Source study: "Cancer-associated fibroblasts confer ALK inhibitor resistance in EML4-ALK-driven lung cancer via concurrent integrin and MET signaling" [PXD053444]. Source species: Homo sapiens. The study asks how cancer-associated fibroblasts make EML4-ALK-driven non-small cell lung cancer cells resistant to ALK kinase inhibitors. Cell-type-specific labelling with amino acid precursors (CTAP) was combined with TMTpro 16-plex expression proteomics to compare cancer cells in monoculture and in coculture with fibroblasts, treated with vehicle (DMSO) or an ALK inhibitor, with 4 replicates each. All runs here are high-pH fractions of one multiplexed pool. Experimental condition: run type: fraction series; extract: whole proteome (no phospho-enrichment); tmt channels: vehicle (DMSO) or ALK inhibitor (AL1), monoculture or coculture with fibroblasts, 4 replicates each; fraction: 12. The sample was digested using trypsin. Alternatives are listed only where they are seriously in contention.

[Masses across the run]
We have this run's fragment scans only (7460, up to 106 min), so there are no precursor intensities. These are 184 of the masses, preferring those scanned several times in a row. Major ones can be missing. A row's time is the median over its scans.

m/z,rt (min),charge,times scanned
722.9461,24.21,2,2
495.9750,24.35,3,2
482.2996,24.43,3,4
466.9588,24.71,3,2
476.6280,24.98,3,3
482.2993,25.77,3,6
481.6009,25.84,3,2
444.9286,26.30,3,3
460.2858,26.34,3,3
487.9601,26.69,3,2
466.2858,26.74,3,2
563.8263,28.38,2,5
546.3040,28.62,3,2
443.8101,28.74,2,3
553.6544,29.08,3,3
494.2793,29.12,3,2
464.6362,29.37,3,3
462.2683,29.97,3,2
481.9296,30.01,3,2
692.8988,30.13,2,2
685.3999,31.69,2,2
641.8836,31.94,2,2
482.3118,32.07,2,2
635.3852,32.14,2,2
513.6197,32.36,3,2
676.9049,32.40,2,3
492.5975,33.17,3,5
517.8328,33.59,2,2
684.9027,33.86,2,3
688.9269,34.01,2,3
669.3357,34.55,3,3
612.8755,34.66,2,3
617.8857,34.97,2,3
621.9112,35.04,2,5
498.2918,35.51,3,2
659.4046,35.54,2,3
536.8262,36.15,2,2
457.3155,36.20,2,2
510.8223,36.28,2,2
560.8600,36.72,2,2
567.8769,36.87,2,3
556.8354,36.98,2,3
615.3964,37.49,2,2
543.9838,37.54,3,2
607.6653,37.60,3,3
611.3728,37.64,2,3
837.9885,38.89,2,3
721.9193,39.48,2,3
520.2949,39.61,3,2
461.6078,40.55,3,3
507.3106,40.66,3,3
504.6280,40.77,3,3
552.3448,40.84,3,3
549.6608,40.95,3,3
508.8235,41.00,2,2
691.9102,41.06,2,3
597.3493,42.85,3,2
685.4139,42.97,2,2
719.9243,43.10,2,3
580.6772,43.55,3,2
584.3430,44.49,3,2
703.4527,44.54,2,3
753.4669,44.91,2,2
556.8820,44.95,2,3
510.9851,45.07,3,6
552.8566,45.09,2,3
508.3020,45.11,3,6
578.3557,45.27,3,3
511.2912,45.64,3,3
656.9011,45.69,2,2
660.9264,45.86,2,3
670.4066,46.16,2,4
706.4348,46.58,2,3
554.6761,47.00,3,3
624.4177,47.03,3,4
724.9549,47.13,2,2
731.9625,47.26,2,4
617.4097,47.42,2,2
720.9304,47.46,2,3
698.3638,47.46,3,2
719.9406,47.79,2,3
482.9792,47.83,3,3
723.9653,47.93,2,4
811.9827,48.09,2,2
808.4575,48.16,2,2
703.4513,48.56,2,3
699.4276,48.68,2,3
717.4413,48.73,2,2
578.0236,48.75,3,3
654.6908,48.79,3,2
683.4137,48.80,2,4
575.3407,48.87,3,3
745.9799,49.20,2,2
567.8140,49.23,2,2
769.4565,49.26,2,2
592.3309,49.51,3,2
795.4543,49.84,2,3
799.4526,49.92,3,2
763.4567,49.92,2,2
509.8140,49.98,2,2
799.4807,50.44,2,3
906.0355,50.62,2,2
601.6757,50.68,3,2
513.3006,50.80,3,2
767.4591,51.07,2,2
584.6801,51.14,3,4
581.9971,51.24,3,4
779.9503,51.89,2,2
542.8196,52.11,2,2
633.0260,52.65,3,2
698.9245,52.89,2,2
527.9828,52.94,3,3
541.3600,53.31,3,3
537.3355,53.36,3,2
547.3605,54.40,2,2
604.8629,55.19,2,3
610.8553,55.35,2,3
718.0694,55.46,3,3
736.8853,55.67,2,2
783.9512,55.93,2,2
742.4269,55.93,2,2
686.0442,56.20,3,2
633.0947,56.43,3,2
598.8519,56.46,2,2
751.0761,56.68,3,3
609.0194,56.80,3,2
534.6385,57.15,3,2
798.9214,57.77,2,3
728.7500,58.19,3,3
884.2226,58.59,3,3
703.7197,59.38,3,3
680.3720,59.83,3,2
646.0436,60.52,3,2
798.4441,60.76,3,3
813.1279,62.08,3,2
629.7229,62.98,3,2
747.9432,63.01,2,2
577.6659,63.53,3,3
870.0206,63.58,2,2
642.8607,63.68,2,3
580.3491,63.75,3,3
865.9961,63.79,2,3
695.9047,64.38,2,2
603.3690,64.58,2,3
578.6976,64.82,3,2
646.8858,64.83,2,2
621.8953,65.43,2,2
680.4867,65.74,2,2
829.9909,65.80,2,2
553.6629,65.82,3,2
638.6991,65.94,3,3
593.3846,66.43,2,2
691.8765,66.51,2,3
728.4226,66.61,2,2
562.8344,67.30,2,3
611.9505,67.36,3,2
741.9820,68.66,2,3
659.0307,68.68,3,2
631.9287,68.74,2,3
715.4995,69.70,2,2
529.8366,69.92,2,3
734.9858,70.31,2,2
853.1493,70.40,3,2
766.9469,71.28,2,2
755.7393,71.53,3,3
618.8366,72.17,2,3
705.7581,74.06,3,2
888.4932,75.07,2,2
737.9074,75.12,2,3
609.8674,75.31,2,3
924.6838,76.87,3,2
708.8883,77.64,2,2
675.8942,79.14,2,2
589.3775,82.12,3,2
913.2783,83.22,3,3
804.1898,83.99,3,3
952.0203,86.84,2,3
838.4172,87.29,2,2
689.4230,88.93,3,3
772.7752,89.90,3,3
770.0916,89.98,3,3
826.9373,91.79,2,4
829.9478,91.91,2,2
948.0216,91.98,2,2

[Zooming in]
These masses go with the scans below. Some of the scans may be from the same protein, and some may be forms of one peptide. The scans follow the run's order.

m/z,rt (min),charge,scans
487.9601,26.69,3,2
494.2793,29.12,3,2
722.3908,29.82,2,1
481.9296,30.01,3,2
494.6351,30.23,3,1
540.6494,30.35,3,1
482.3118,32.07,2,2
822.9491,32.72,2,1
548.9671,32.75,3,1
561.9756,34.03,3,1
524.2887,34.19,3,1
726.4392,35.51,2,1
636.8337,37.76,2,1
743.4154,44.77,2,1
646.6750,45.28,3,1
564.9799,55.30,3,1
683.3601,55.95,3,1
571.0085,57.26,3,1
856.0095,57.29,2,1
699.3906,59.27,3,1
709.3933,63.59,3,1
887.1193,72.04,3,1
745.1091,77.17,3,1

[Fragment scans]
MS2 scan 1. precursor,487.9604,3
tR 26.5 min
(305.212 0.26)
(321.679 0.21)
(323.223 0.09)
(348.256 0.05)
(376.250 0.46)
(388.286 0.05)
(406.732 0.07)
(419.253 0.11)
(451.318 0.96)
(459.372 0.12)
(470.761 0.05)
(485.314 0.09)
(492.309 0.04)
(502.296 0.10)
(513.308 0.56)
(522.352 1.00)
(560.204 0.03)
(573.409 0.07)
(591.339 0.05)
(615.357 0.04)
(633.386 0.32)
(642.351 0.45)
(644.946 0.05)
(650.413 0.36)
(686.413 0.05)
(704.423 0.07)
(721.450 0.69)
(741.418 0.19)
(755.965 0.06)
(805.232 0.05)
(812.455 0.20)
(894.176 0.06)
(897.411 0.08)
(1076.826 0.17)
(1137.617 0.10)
What each peak is:
y1 +K[+304.2071] 451.32
y2 +A 522.35
y3 +Q 650.41
y4 +A 721.45
b1 +[+304.2071]-A 376.25
b2 +H 513.31
b3 +E 642.35
b3^2+ 321.68
b4 +V 741.42
b5 +A 812.46
b5^2+ 406.73
b6^2+ +Q 470.76
y3-17 633.39
y4-17 704.42
a1 348.26
a2 485.31
intact tag 305.21
Sequences that fit:
1. [+304.2071]-AHEVAQAK[+304.2071] 99%
Protein: Kinetochore-associated protein 1 (KNTC1, P50748)

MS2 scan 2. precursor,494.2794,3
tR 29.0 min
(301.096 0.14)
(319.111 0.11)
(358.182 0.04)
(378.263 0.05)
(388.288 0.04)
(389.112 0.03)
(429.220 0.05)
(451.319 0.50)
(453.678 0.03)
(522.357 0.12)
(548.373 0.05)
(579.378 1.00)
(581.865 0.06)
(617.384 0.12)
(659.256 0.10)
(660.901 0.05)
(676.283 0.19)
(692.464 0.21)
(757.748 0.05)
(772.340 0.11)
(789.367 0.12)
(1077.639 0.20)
What each peak is:
y1 +K[+304.2071] 451.32
y2 +A 522.36
y3 +G 579.38
y4 +I 692.46
y8^2+ 581.87
y9^2+ +A 617.38
y10^2+ +S 660.90
b3 +C[+57.0215]SA 319.11
b6 +SNR 676.28
b7 +I 789.37
b3-18 301.10
b6-17 659.26
b7-17 772.34
int. SNR 358.18
int. ASNR 429.22
Sequences that fit:
1. C[+57.0215]SASNRIIGAK[+304.2071] 99%
Protein: Small ribosomal subunit protein eS21 (RPS21, P63220)

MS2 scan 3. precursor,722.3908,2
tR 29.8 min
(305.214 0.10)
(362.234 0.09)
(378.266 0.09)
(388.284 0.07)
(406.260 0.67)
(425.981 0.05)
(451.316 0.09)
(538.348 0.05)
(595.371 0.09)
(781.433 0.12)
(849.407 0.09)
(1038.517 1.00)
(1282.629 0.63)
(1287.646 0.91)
What each peak is:
y1 +K[+304.2071] 451.32
y2 +S 538.35
y3 +G 595.37
y5 +GE 781.43
y7 +PC[+57.0215] 1038.52
b1 +[+304.2071]-T 406.26
b5 849.41
a1 378.27
intact tag 305.21
Sequences that fit:
1. [+304.2071]-TPC[+57.0215]GEGSK[+304.2071] 99%
Protein: Small ribosomal subunit protein uS10 (RPS20, P60866)

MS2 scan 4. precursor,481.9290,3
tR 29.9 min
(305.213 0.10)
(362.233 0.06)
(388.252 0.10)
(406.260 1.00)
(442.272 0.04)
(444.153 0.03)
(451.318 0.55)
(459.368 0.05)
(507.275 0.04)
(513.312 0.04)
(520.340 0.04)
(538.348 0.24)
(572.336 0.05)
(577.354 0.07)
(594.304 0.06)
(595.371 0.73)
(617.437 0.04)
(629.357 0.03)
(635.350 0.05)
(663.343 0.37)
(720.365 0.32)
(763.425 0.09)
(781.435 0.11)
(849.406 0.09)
The same neutral mass as scan 3, at another charge and at about the same time. Recurring here: that scan's b1, b5, y1, y2, y3 and y5.
What each peak is:
y1 +K[+304.2071] 451.32
y2 +S 538.35
y3 +G 595.37
y5 +GE 781.44
b1 +[+304.2071]-T 406.26
b3 +PC[+57.0215] 663.34
b4 +G 720.37
b5 +E 849.41
y2-18 520.34
y5-18 763.43
a3 635.35
int. PC[+57.0215]GE 444.15
intact tag 305.21
Sequences that fit:
1. [+304.2071]-TPC[+57.0215]GEGSK[+304.2071] 99%
Protein: Small ribosomal subunit protein uS10 (RPS20, P60866)

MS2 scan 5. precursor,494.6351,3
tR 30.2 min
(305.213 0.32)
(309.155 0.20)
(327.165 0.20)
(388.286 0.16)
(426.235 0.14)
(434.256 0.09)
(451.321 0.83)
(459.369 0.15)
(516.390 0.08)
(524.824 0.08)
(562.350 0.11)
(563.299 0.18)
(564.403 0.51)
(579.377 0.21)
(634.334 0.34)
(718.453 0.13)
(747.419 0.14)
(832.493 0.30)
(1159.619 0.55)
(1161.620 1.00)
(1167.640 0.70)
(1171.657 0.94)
What each peak is:
y1 +K[+304.2071] 451.32
y2 +Q 579.38
y6^2+ 524.82
b1 +[+304.2071]-E 434.26
b2 +E 563.30
b3 +A 634.33
b4 +I 747.42
y2-17 562.35
y3-17 718.45
intact tag 305.21
Sequences that fit:
1. [+304.2071]-EEAIRQK[+304.2071] 90%
Protein: Epidermal growth factor receptor substrate 15-like 1 (EPS15L1, Q9UBC2) (or a close relative)

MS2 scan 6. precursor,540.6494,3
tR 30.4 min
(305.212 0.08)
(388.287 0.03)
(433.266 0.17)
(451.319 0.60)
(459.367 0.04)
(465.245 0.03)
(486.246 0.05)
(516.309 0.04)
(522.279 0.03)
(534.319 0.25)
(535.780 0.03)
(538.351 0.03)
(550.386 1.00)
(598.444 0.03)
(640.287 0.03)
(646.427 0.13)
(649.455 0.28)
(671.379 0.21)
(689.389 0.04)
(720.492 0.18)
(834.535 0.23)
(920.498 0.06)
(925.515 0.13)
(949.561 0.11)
What each peak is:
y1 +K[+304.2071] 451.32
y2 +V 550.39
y3 +V 649.46
y4 +A 720.49
y5 +N 834.54
y6 +N[+0.9840] 949.56
b2 +[+304.2071]-QT 534.32
b3 +H 671.38
b6^2+ +N[+0.9840]NA 486.25
b7^2+ +V 535.78
b2-18 516.31
intact tag 305.21
Sequences that fit:
1. [+304.2071]-QTHN[+0.9840]NAVVK[+304.2071] 65%
2. [+304.2071]-QTHNN[+0.9840]AVVK[+304.2071] 30%
Protein: Hexokinase-1 (HK1, P19367)

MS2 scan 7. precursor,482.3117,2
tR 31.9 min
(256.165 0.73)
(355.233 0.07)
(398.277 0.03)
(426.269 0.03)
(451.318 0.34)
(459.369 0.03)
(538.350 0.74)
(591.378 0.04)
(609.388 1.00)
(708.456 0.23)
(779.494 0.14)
What each peak is:
y1 +K[+304.2071] 451.32
y2 +S 538.35
y3 +A 609.39
y4 +V 708.46
y5 +A 779.49
b3 +ALA 256.17
b4 +V 355.23
b5 +A 426.27
y3-18 591.38
a5 398.28
Sequences that fit:
1. ALAVASK[+304.2071] 99%
Protein: Myosin-10 (MYH10, P35580) (or a close relative)

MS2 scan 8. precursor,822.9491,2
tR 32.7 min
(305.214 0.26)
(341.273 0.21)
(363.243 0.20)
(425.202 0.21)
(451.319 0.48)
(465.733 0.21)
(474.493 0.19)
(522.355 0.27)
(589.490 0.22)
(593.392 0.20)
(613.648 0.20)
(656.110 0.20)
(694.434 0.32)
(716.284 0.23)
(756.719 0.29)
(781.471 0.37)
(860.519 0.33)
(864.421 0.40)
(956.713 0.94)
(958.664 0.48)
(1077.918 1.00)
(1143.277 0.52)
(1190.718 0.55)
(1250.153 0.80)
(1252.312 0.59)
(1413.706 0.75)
What each peak is:
y1 +K[+304.2071] 451.32
y2 +A 522.36
y3 +A 593.39
y4 +T 694.43
y5 +S 781.47
b5 864.42
intact tag 305.21
Sequences that fit:
1. [+304.2071]-MENGQSTAAK[+304.2071] 99%
Protein: Isoform 5 of Poly(U)-binding-splicing factor PUF60 (PUF60, Q9UHX1-5) (or a close relative)

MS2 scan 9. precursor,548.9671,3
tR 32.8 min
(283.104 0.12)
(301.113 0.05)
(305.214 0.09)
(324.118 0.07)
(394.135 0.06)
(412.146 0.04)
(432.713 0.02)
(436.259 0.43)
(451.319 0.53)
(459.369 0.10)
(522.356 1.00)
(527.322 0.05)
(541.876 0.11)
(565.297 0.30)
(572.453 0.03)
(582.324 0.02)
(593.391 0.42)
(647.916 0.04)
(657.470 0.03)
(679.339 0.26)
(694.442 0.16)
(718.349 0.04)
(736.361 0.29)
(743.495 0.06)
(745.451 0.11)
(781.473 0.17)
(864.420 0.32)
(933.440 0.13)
Same neutral mass as scan 8, at another charge and at about the same time. The peaks in common include scan 8's b5, y1, y2, y3, y4 and y5.
What each peak is:
y1 +K[+304.2071] 451.32
y2 +A 522.36
y3 +A 593.39
y4 +T 694.44
y5 +S 781.47
b1 +[+304.2071]-M 436.26
b2 +E 565.30
b3 +N 679.34
b4 +G 736.36
b5 +Q 864.42
b4-18 718.35
b6-18 933.44
int. ENG-18 283.10
int. ENG 301.11
intact tag 305.21
Sequences that fit:
1. [+304.2071]-MENGQSTAAK[+304.2071] 99%
Protein: Isoform 5 of Poly(U)-binding-splicing factor PUF60 (PUF60, Q9UHX1-5) (or a close relative)

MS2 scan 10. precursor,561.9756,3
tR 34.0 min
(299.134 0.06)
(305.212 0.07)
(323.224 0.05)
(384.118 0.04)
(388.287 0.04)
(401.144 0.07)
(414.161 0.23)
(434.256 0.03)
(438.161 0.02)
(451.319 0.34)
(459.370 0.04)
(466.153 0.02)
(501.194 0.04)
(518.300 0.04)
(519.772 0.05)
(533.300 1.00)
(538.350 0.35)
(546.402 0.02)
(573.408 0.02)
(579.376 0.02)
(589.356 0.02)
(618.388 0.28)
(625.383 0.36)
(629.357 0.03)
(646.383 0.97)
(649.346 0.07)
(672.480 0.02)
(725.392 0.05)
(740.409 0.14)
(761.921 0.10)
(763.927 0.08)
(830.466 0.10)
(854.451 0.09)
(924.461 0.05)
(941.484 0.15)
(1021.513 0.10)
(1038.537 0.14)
What each peak is:
y1 +K[+304.2071] 451.32
y2 +S 538.35
y3 +S 625.38
y4 +D 740.41
y5 +N 854.45
y6 +S 941.48
y7 +P 1038.54
y7^2+ 519.77
b2 +[+304.2071]-NN 533.30
b3 +L 646.38
b5 +PS 830.47
y6-17 924.46
y7-17 1021.51
b3-17 629.36
a3 618.39
int. PSN 299.13
int. PSND 414.16
int. PSNDS 501.19
intact tag 305.21
Sequences that fit:
1. [+304.2071]-NNLPSNDSSK[+304.2071] 99%
Protein: Nucleolar transcription factor 1 (UBTF, P17480)

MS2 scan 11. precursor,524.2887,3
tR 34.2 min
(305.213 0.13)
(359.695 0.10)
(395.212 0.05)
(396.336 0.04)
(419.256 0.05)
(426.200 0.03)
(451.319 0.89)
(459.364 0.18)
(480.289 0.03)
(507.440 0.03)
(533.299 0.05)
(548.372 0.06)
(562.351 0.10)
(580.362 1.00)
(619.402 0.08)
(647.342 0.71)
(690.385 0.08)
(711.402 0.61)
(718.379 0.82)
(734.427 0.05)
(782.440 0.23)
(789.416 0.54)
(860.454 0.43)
What each peak is:
y1 +K[+304.2071] 451.32
y2 +E 580.36
y3 +M 711.40
y4 +A 782.44
b1 +[+304.2071]-N 419.26
b2 +N 533.30
b4 +GG 647.34
b5 +A 718.38
b6 +A 789.42
b7 +A 860.45
y2-18 562.35
a5 690.39
intact tag 305.21
Sequences that fit:
1. [+304.2071]-NNGGAAAMEK[+304.2071] 99%
Protein: Phosphoserine aminotransferase (PSAT1, Q9Y617)

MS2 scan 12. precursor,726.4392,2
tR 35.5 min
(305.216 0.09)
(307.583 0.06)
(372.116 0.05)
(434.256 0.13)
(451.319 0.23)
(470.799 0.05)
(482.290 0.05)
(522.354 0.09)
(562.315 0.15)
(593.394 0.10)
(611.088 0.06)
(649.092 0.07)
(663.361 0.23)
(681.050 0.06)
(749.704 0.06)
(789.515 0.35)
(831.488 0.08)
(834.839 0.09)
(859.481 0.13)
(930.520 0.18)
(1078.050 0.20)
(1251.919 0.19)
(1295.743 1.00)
What each peak is:
y1 +K[+304.2071] 451.32
y2 +A 522.35
y3 +A 593.39
y5 +PV 789.52
b1 +[+304.2071]-E 434.26
b2 +Q 562.32
b3 +T 663.36
b5 +PV 859.48
b6 +A 930.52
a5 831.49
intact tag 305.22
Sequences that fit:
1. [+304.2071]-EQTPVAAK[+304.2071] 99%
Protein: Mitochondrial peptide methionine sulfoxide reductase (MSRA, Q9UJ68)

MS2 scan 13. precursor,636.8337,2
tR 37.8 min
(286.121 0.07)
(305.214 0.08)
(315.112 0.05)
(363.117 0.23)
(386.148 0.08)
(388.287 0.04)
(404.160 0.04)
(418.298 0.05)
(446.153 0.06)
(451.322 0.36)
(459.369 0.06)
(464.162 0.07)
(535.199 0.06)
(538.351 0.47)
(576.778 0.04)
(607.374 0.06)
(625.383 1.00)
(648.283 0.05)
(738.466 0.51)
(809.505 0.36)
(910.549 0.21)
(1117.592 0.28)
What each peak is:
y1 +K[+304.2071] 451.32
y2 +S 538.35
y3 +S 625.38
y4 +L 738.47
y5 +A 809.51
y6 +T 910.55
b3 +C[+57.0215]AM 363.12
b4 +T 464.16
b5 +A 535.20
b6 +L 648.28
y3-18 607.37
b4-18 446.15
intact tag 305.21
Sequences that fit:
1. C[+57.0215]AMTALSSK[+304.2071] 99%
Protein: T-complex protein 1 subunit eta (CCT7, Q99832)

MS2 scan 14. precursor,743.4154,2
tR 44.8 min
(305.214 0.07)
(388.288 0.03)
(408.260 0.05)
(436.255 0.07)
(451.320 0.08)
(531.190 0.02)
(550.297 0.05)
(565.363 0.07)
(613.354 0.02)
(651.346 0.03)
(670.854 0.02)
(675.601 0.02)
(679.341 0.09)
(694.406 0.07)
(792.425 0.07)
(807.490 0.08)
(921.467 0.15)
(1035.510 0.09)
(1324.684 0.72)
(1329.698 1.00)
What each peak is:
y1 +K[+304.2071] 451.32
y2 +N 565.36
y3 +E 694.41
y4 +L 807.49
b1 +[+304.2071]-M 436.26
b2 +N 550.30
b3 +E 679.34
b4 +L 792.43
b5 +E 921.47
b6 +N 1035.51
a1 408.26
a3 651.35
intact tag 305.21
Sequences that fit:
1. [+304.2071]-MNELENK[+304.2071] 99%
Protein: Osteopetrosis-associated transmembrane protein 1 (OSTM1, Q86WC4)

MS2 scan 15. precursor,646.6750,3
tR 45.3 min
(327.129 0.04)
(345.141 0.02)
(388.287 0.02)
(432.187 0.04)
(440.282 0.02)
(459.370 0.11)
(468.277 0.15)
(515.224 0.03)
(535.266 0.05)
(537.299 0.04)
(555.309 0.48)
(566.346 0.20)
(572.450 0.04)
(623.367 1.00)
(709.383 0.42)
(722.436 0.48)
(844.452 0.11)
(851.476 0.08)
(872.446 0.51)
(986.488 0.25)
What each peak is:
y2 +DK[+304.2071] 566.35
y3 +G 623.37
y4 +V 722.44
y5 +E 851.48
b1 +[+304.2071]-Y 468.28
b2 +S 555.31
b4 +PG 709.38
b5 +Y 872.45
b6 +N 986.49
b2-18 537.30
a1 440.28
a5 844.45
int. NTE-18 327.13
int. NTE 345.14
int. PGYN 432.19
Sequences that fit:
1. [+304.2071]-YSPGYNTEVGDK[+304.2071] 99%
Protein: NADH dehydrogenase [ubiquinone] 1 alpha subcomplex subunit 10, mitochondrial (NDUFA10, O95299)

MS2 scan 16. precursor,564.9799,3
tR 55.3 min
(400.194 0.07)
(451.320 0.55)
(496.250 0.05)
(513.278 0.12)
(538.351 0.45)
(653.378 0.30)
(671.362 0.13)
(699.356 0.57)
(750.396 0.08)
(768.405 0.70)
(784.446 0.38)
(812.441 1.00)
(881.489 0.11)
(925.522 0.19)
What each peak is:
y1 +K[+304.2071] 451.32
y2 +S 538.35
y3 +D 653.38
y4 +D 768.41
y5 +L 881.49
b3 +NER 400.19
b4 +L 513.28
b5 +W 699.36
b6 +L 812.44
b7 +L 925.52
y4-18 750.40
b4-17 496.25
a5 671.36
a6 784.45
Sequences that fit:
1. NERLWLLDDSK[+304.2071] 99%
Protein: Cytoplasmic protein NCK2 (NCK2, O43639) (or a close relative)

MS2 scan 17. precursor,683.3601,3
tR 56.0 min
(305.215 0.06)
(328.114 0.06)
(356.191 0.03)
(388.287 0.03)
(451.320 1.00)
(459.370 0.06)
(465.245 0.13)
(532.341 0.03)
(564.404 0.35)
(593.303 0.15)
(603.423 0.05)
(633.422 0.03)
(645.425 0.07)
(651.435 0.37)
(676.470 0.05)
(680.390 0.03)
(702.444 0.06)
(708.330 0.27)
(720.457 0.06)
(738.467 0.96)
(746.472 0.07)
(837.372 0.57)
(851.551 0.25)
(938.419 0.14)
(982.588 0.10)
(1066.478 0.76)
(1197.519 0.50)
What each peak is:
y1 +K[+304.2071] 451.32
y2 +L 564.40
y3 +S 651.44
y4 +S 738.47
y5 +I 851.55
y6 +M 982.59
b1 +[+304.2071]-C[+57.0215] 465.25
b2 +Q 593.30
b3 +D 708.33
b4 +E 837.37
b5 +T 938.42
b6 +Q 1066.48
b7 +M 1197.52
y3-18 633.42
y4-18 720.46
intact tag 305.22
Sequences that fit:
1. [+304.2071]-C[+57.0215]QDETQMISSLK[+304.2071] 99%
Protein: Epidermal growth factor receptor substrate 15-like 1 (EPS15L1, Q9UBC2)

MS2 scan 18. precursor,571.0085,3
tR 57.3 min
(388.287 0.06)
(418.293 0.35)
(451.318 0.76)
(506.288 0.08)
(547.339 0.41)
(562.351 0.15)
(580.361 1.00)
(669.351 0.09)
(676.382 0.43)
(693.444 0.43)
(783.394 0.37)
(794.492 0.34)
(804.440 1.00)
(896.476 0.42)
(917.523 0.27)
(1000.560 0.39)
What each peak is:
y1 +K[+304.2071] 451.32
y2 +E 580.36
y3 +L 693.44
y4 +T 794.49
b1 +[+304.2071]-I 418.29
b2 +E 547.34
b3 +E 676.38
b4 +Q 804.44
b5 +L 917.52
y2-18 562.35
b6-18 1000.56
Sequences that fit:
1. [+304.2071]-IEEQLTLEK[+304.2071] 99%
Protein: Leukocyte elastase inhibitor (SERPINB1, P30740)

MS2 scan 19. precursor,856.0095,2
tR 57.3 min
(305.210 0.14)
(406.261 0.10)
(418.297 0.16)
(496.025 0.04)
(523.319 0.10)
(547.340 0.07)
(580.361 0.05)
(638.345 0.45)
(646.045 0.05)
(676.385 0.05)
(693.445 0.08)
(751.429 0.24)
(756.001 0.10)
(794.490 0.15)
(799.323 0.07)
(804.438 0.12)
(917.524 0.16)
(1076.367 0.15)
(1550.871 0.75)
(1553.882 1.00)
Same neutral mass as scan 18, in a different charge state and at about the same time. Recurring here: scan 18's b1, b2, b3, b4, b5, y2, y3 and y4.
What each peak is:
y2 +EK[+304.2071] 580.36
y3 +L 693.45
y4 +T 794.49
b1 +[+304.2071]-I 418.30
b2 +E 547.34
b3 +E 676.39
b4 +Q 804.44
b5 +L 917.52
Sequences that fit:
1. [+304.2071]-IEEQLTLEK[+304.2071] 99%
Protein: Leukocyte elastase inhibitor (SERPINB1, P30740)

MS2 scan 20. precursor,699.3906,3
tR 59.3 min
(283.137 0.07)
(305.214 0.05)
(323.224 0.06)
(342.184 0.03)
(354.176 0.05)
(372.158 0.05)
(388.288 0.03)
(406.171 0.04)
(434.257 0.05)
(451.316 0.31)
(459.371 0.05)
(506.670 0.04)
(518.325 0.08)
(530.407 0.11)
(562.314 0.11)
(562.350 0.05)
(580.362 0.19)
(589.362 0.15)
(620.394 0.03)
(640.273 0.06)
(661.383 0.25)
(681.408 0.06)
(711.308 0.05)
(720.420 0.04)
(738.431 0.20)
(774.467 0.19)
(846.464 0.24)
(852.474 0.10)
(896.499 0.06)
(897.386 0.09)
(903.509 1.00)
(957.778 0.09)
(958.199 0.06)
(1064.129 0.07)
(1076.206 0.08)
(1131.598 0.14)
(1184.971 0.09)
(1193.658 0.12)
What each peak is:
y1 +K[+304.2071] 451.32
y2 +E 580.36
y3 +T 681.41
y4 +G 738.43
y5 +N 852.47
y8 +PML 1193.66
b1 +[+304.2071]-E 434.26
b2 +Q 562.31
b3 +V 661.38
b4 +L 774.47
b5 +E 903.51
b7 +PM 1131.60
y2-18 562.35
y4-18 720.42
int. PML 342.18
intact tag 305.21
Sequences that fit:
1. [+304.2071]-EQVLEPMLNGTEK[+304.2071] 99%
Protein: DNA topoisomerase 2-alpha (TOP2A, P11388)

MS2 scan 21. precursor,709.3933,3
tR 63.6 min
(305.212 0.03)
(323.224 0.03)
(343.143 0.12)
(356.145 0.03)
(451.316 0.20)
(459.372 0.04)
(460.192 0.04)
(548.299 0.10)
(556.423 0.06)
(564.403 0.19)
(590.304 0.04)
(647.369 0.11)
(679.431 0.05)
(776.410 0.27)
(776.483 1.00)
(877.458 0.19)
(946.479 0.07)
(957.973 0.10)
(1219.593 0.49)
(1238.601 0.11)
What each peak is:
y1 +K[+304.2071] 451.32
y2 +I 564.40
y3 +D 679.43
y4 +P 776.48
b2 +[+304.2071]-QD 548.30
b3 +V 647.37
b4 +E 776.41
b5 +T 877.46
b8-18 1219.59
intact tag 305.21
Sequences that fit:
1. [+304.2071]-QDVETC[+57.0215]LSIPDIK[+304.2071] 99%
Protein: ADP-ribosylation factor-related protein 1 (ARFRP1, Q13795)

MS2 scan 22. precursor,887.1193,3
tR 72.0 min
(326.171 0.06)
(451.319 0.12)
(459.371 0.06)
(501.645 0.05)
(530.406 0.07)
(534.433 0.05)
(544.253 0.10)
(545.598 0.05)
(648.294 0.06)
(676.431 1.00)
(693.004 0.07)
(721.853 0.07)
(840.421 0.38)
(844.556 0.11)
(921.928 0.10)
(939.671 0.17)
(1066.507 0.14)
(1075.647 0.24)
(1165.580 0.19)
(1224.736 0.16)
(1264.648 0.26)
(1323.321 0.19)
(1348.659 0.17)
What each peak is:
y1 +K[+304.2071] 451.32
y3 +PQ 676.43
b4 840.42
b6 +PE 1066.51
b7 +V 1165.58
b8 +V 1264.65
int. PEV 326.17
Sequences that fit:
1. [+304.2071]-YEGWPEVVEMEGC[+57.0215]IPQK[+304.2071] 90%
Protein: Protein FAM3C (FAM3C, Q92520)

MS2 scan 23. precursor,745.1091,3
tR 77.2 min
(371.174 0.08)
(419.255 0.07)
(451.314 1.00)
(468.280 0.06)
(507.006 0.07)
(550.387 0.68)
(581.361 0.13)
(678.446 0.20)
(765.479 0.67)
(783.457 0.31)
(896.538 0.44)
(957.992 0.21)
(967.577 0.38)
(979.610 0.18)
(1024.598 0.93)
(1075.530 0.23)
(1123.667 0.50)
What each peak is:
y1 +K[+304.2071] 451.31
y2 +V 550.39
y3 +Q 678.45
y4 +S 765.48
y6 +TL 979.61
b1 +[+304.2071]-Y 468.28
b2 +I 581.36
b4 +TT 783.46
b5 +I 896.54
b6 +A 967.58
b7 +G 1024.60
b8 +V 1123.67
Sequences that fit:
1. [+304.2071]-YITTIAGVMTLSQVK[+304.2071] 99%
Protein: Tumor necrosis factor receptor superfamily member 6 (FAS, P25445)

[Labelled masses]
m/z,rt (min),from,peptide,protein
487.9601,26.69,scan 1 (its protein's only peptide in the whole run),[+304.2071]-AHEVAQAK[+304.2071],KNTC1 (rests on one peptide)
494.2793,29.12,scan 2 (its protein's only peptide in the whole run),C[+57.0215]SASNRIIGAK[+304.2071],RPS21 (rests on one peptide)
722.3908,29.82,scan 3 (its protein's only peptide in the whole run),[+304.2071]-TPC[+57.0215]GEGSK[+304.2071],RPS20 (rests on one peptide)
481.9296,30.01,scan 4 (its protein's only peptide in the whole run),[+304.2071]-TPC[+57.0215]GEGSK[+304.2071],RPS20 (rests on one peptide)
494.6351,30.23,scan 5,[+304.2071]-EEAIRQK[+304.2071],EPS15L1 (or a close relative)
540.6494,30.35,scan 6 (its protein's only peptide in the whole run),[+304.2071]-QTHN[+0.9840]NAVVK[+304.2071] (site uncertain),HK1 (rests on one peptide)
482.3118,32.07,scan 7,ALAVASK[+304.2071],MYH10 (or a close relative)
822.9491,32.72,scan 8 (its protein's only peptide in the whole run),[+304.2071]-MENGQSTAAK[+304.2071],PUF60 (or a close relative) (rests on one peptide)
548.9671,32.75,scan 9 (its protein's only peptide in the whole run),[+304.2071]-MENGQSTAAK[+304.2071],PUF60 (or a close relative) (rests on one peptide)
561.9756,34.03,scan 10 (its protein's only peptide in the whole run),[+304.2071]-NNLPSNDSSK[+304.2071],UBTF (rests on one peptide)
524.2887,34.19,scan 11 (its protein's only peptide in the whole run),[+304.2071]-NNGGAAAMEK[+304.2071],PSAT1 (rests on one peptide)
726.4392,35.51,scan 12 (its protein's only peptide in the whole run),[+304.2071]-EQTPVAAK[+304.2071],MSRA (rests on one peptide)
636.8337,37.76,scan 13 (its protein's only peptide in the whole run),C[+57.0215]AMTALSSK[+304.2071],CCT7 (rests on one peptide)
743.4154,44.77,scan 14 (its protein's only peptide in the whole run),[+304.2071]-MNELENK[+304.2071],OSTM1 (rests on one peptide)
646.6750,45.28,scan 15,[+304.2071]-YSPGYNTEVGDK[+304.2071],NDUFA10
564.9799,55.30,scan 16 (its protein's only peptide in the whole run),NERLWLLDDSK[+304.2071],NCK2 (or a close relative) (rests on one peptide)
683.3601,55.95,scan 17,[+304.2071]-C[+57.0215]QDETQMISSLK[+304.2071],EPS15L1
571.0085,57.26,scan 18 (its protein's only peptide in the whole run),[+304.2071]-IEEQLTLEK[+304.2071],SERPINB1 (rests on one peptide)
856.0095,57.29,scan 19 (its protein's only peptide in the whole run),[+304.2071]-IEEQLTLEK[+304.2071],SERPINB1 (rests on one peptide)
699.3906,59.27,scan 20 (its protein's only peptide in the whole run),[+304.2071]-EQVLEPMLNGTEK[+304.2071],TOP2A (rests on one peptide)
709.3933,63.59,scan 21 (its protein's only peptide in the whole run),[+304.2071]-QDVETC[+57.0215]LSIPDIK[+304.2071],ARFRP1 (rests on one peptide)
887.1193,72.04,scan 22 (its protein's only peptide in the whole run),[+304.2071]-YEGWPEVVEMEGC[+57.0215]IPQK[+304.2071],FAM3C (rests on one peptide)
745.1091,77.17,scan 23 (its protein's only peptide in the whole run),[+304.2071]-YITTIAGVMTLSQVK[+304.2071],FAS (rests on one peptide)

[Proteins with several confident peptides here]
- Scans 5 and 17: 2 peptides of Epidermal growth factor receptor substrate 15-like 1 (EPS15L1, Q9UBC2). These scans cover residues 411-417 and 470-481 of its 864 residues. 1 of the peptides could also come from a close relative.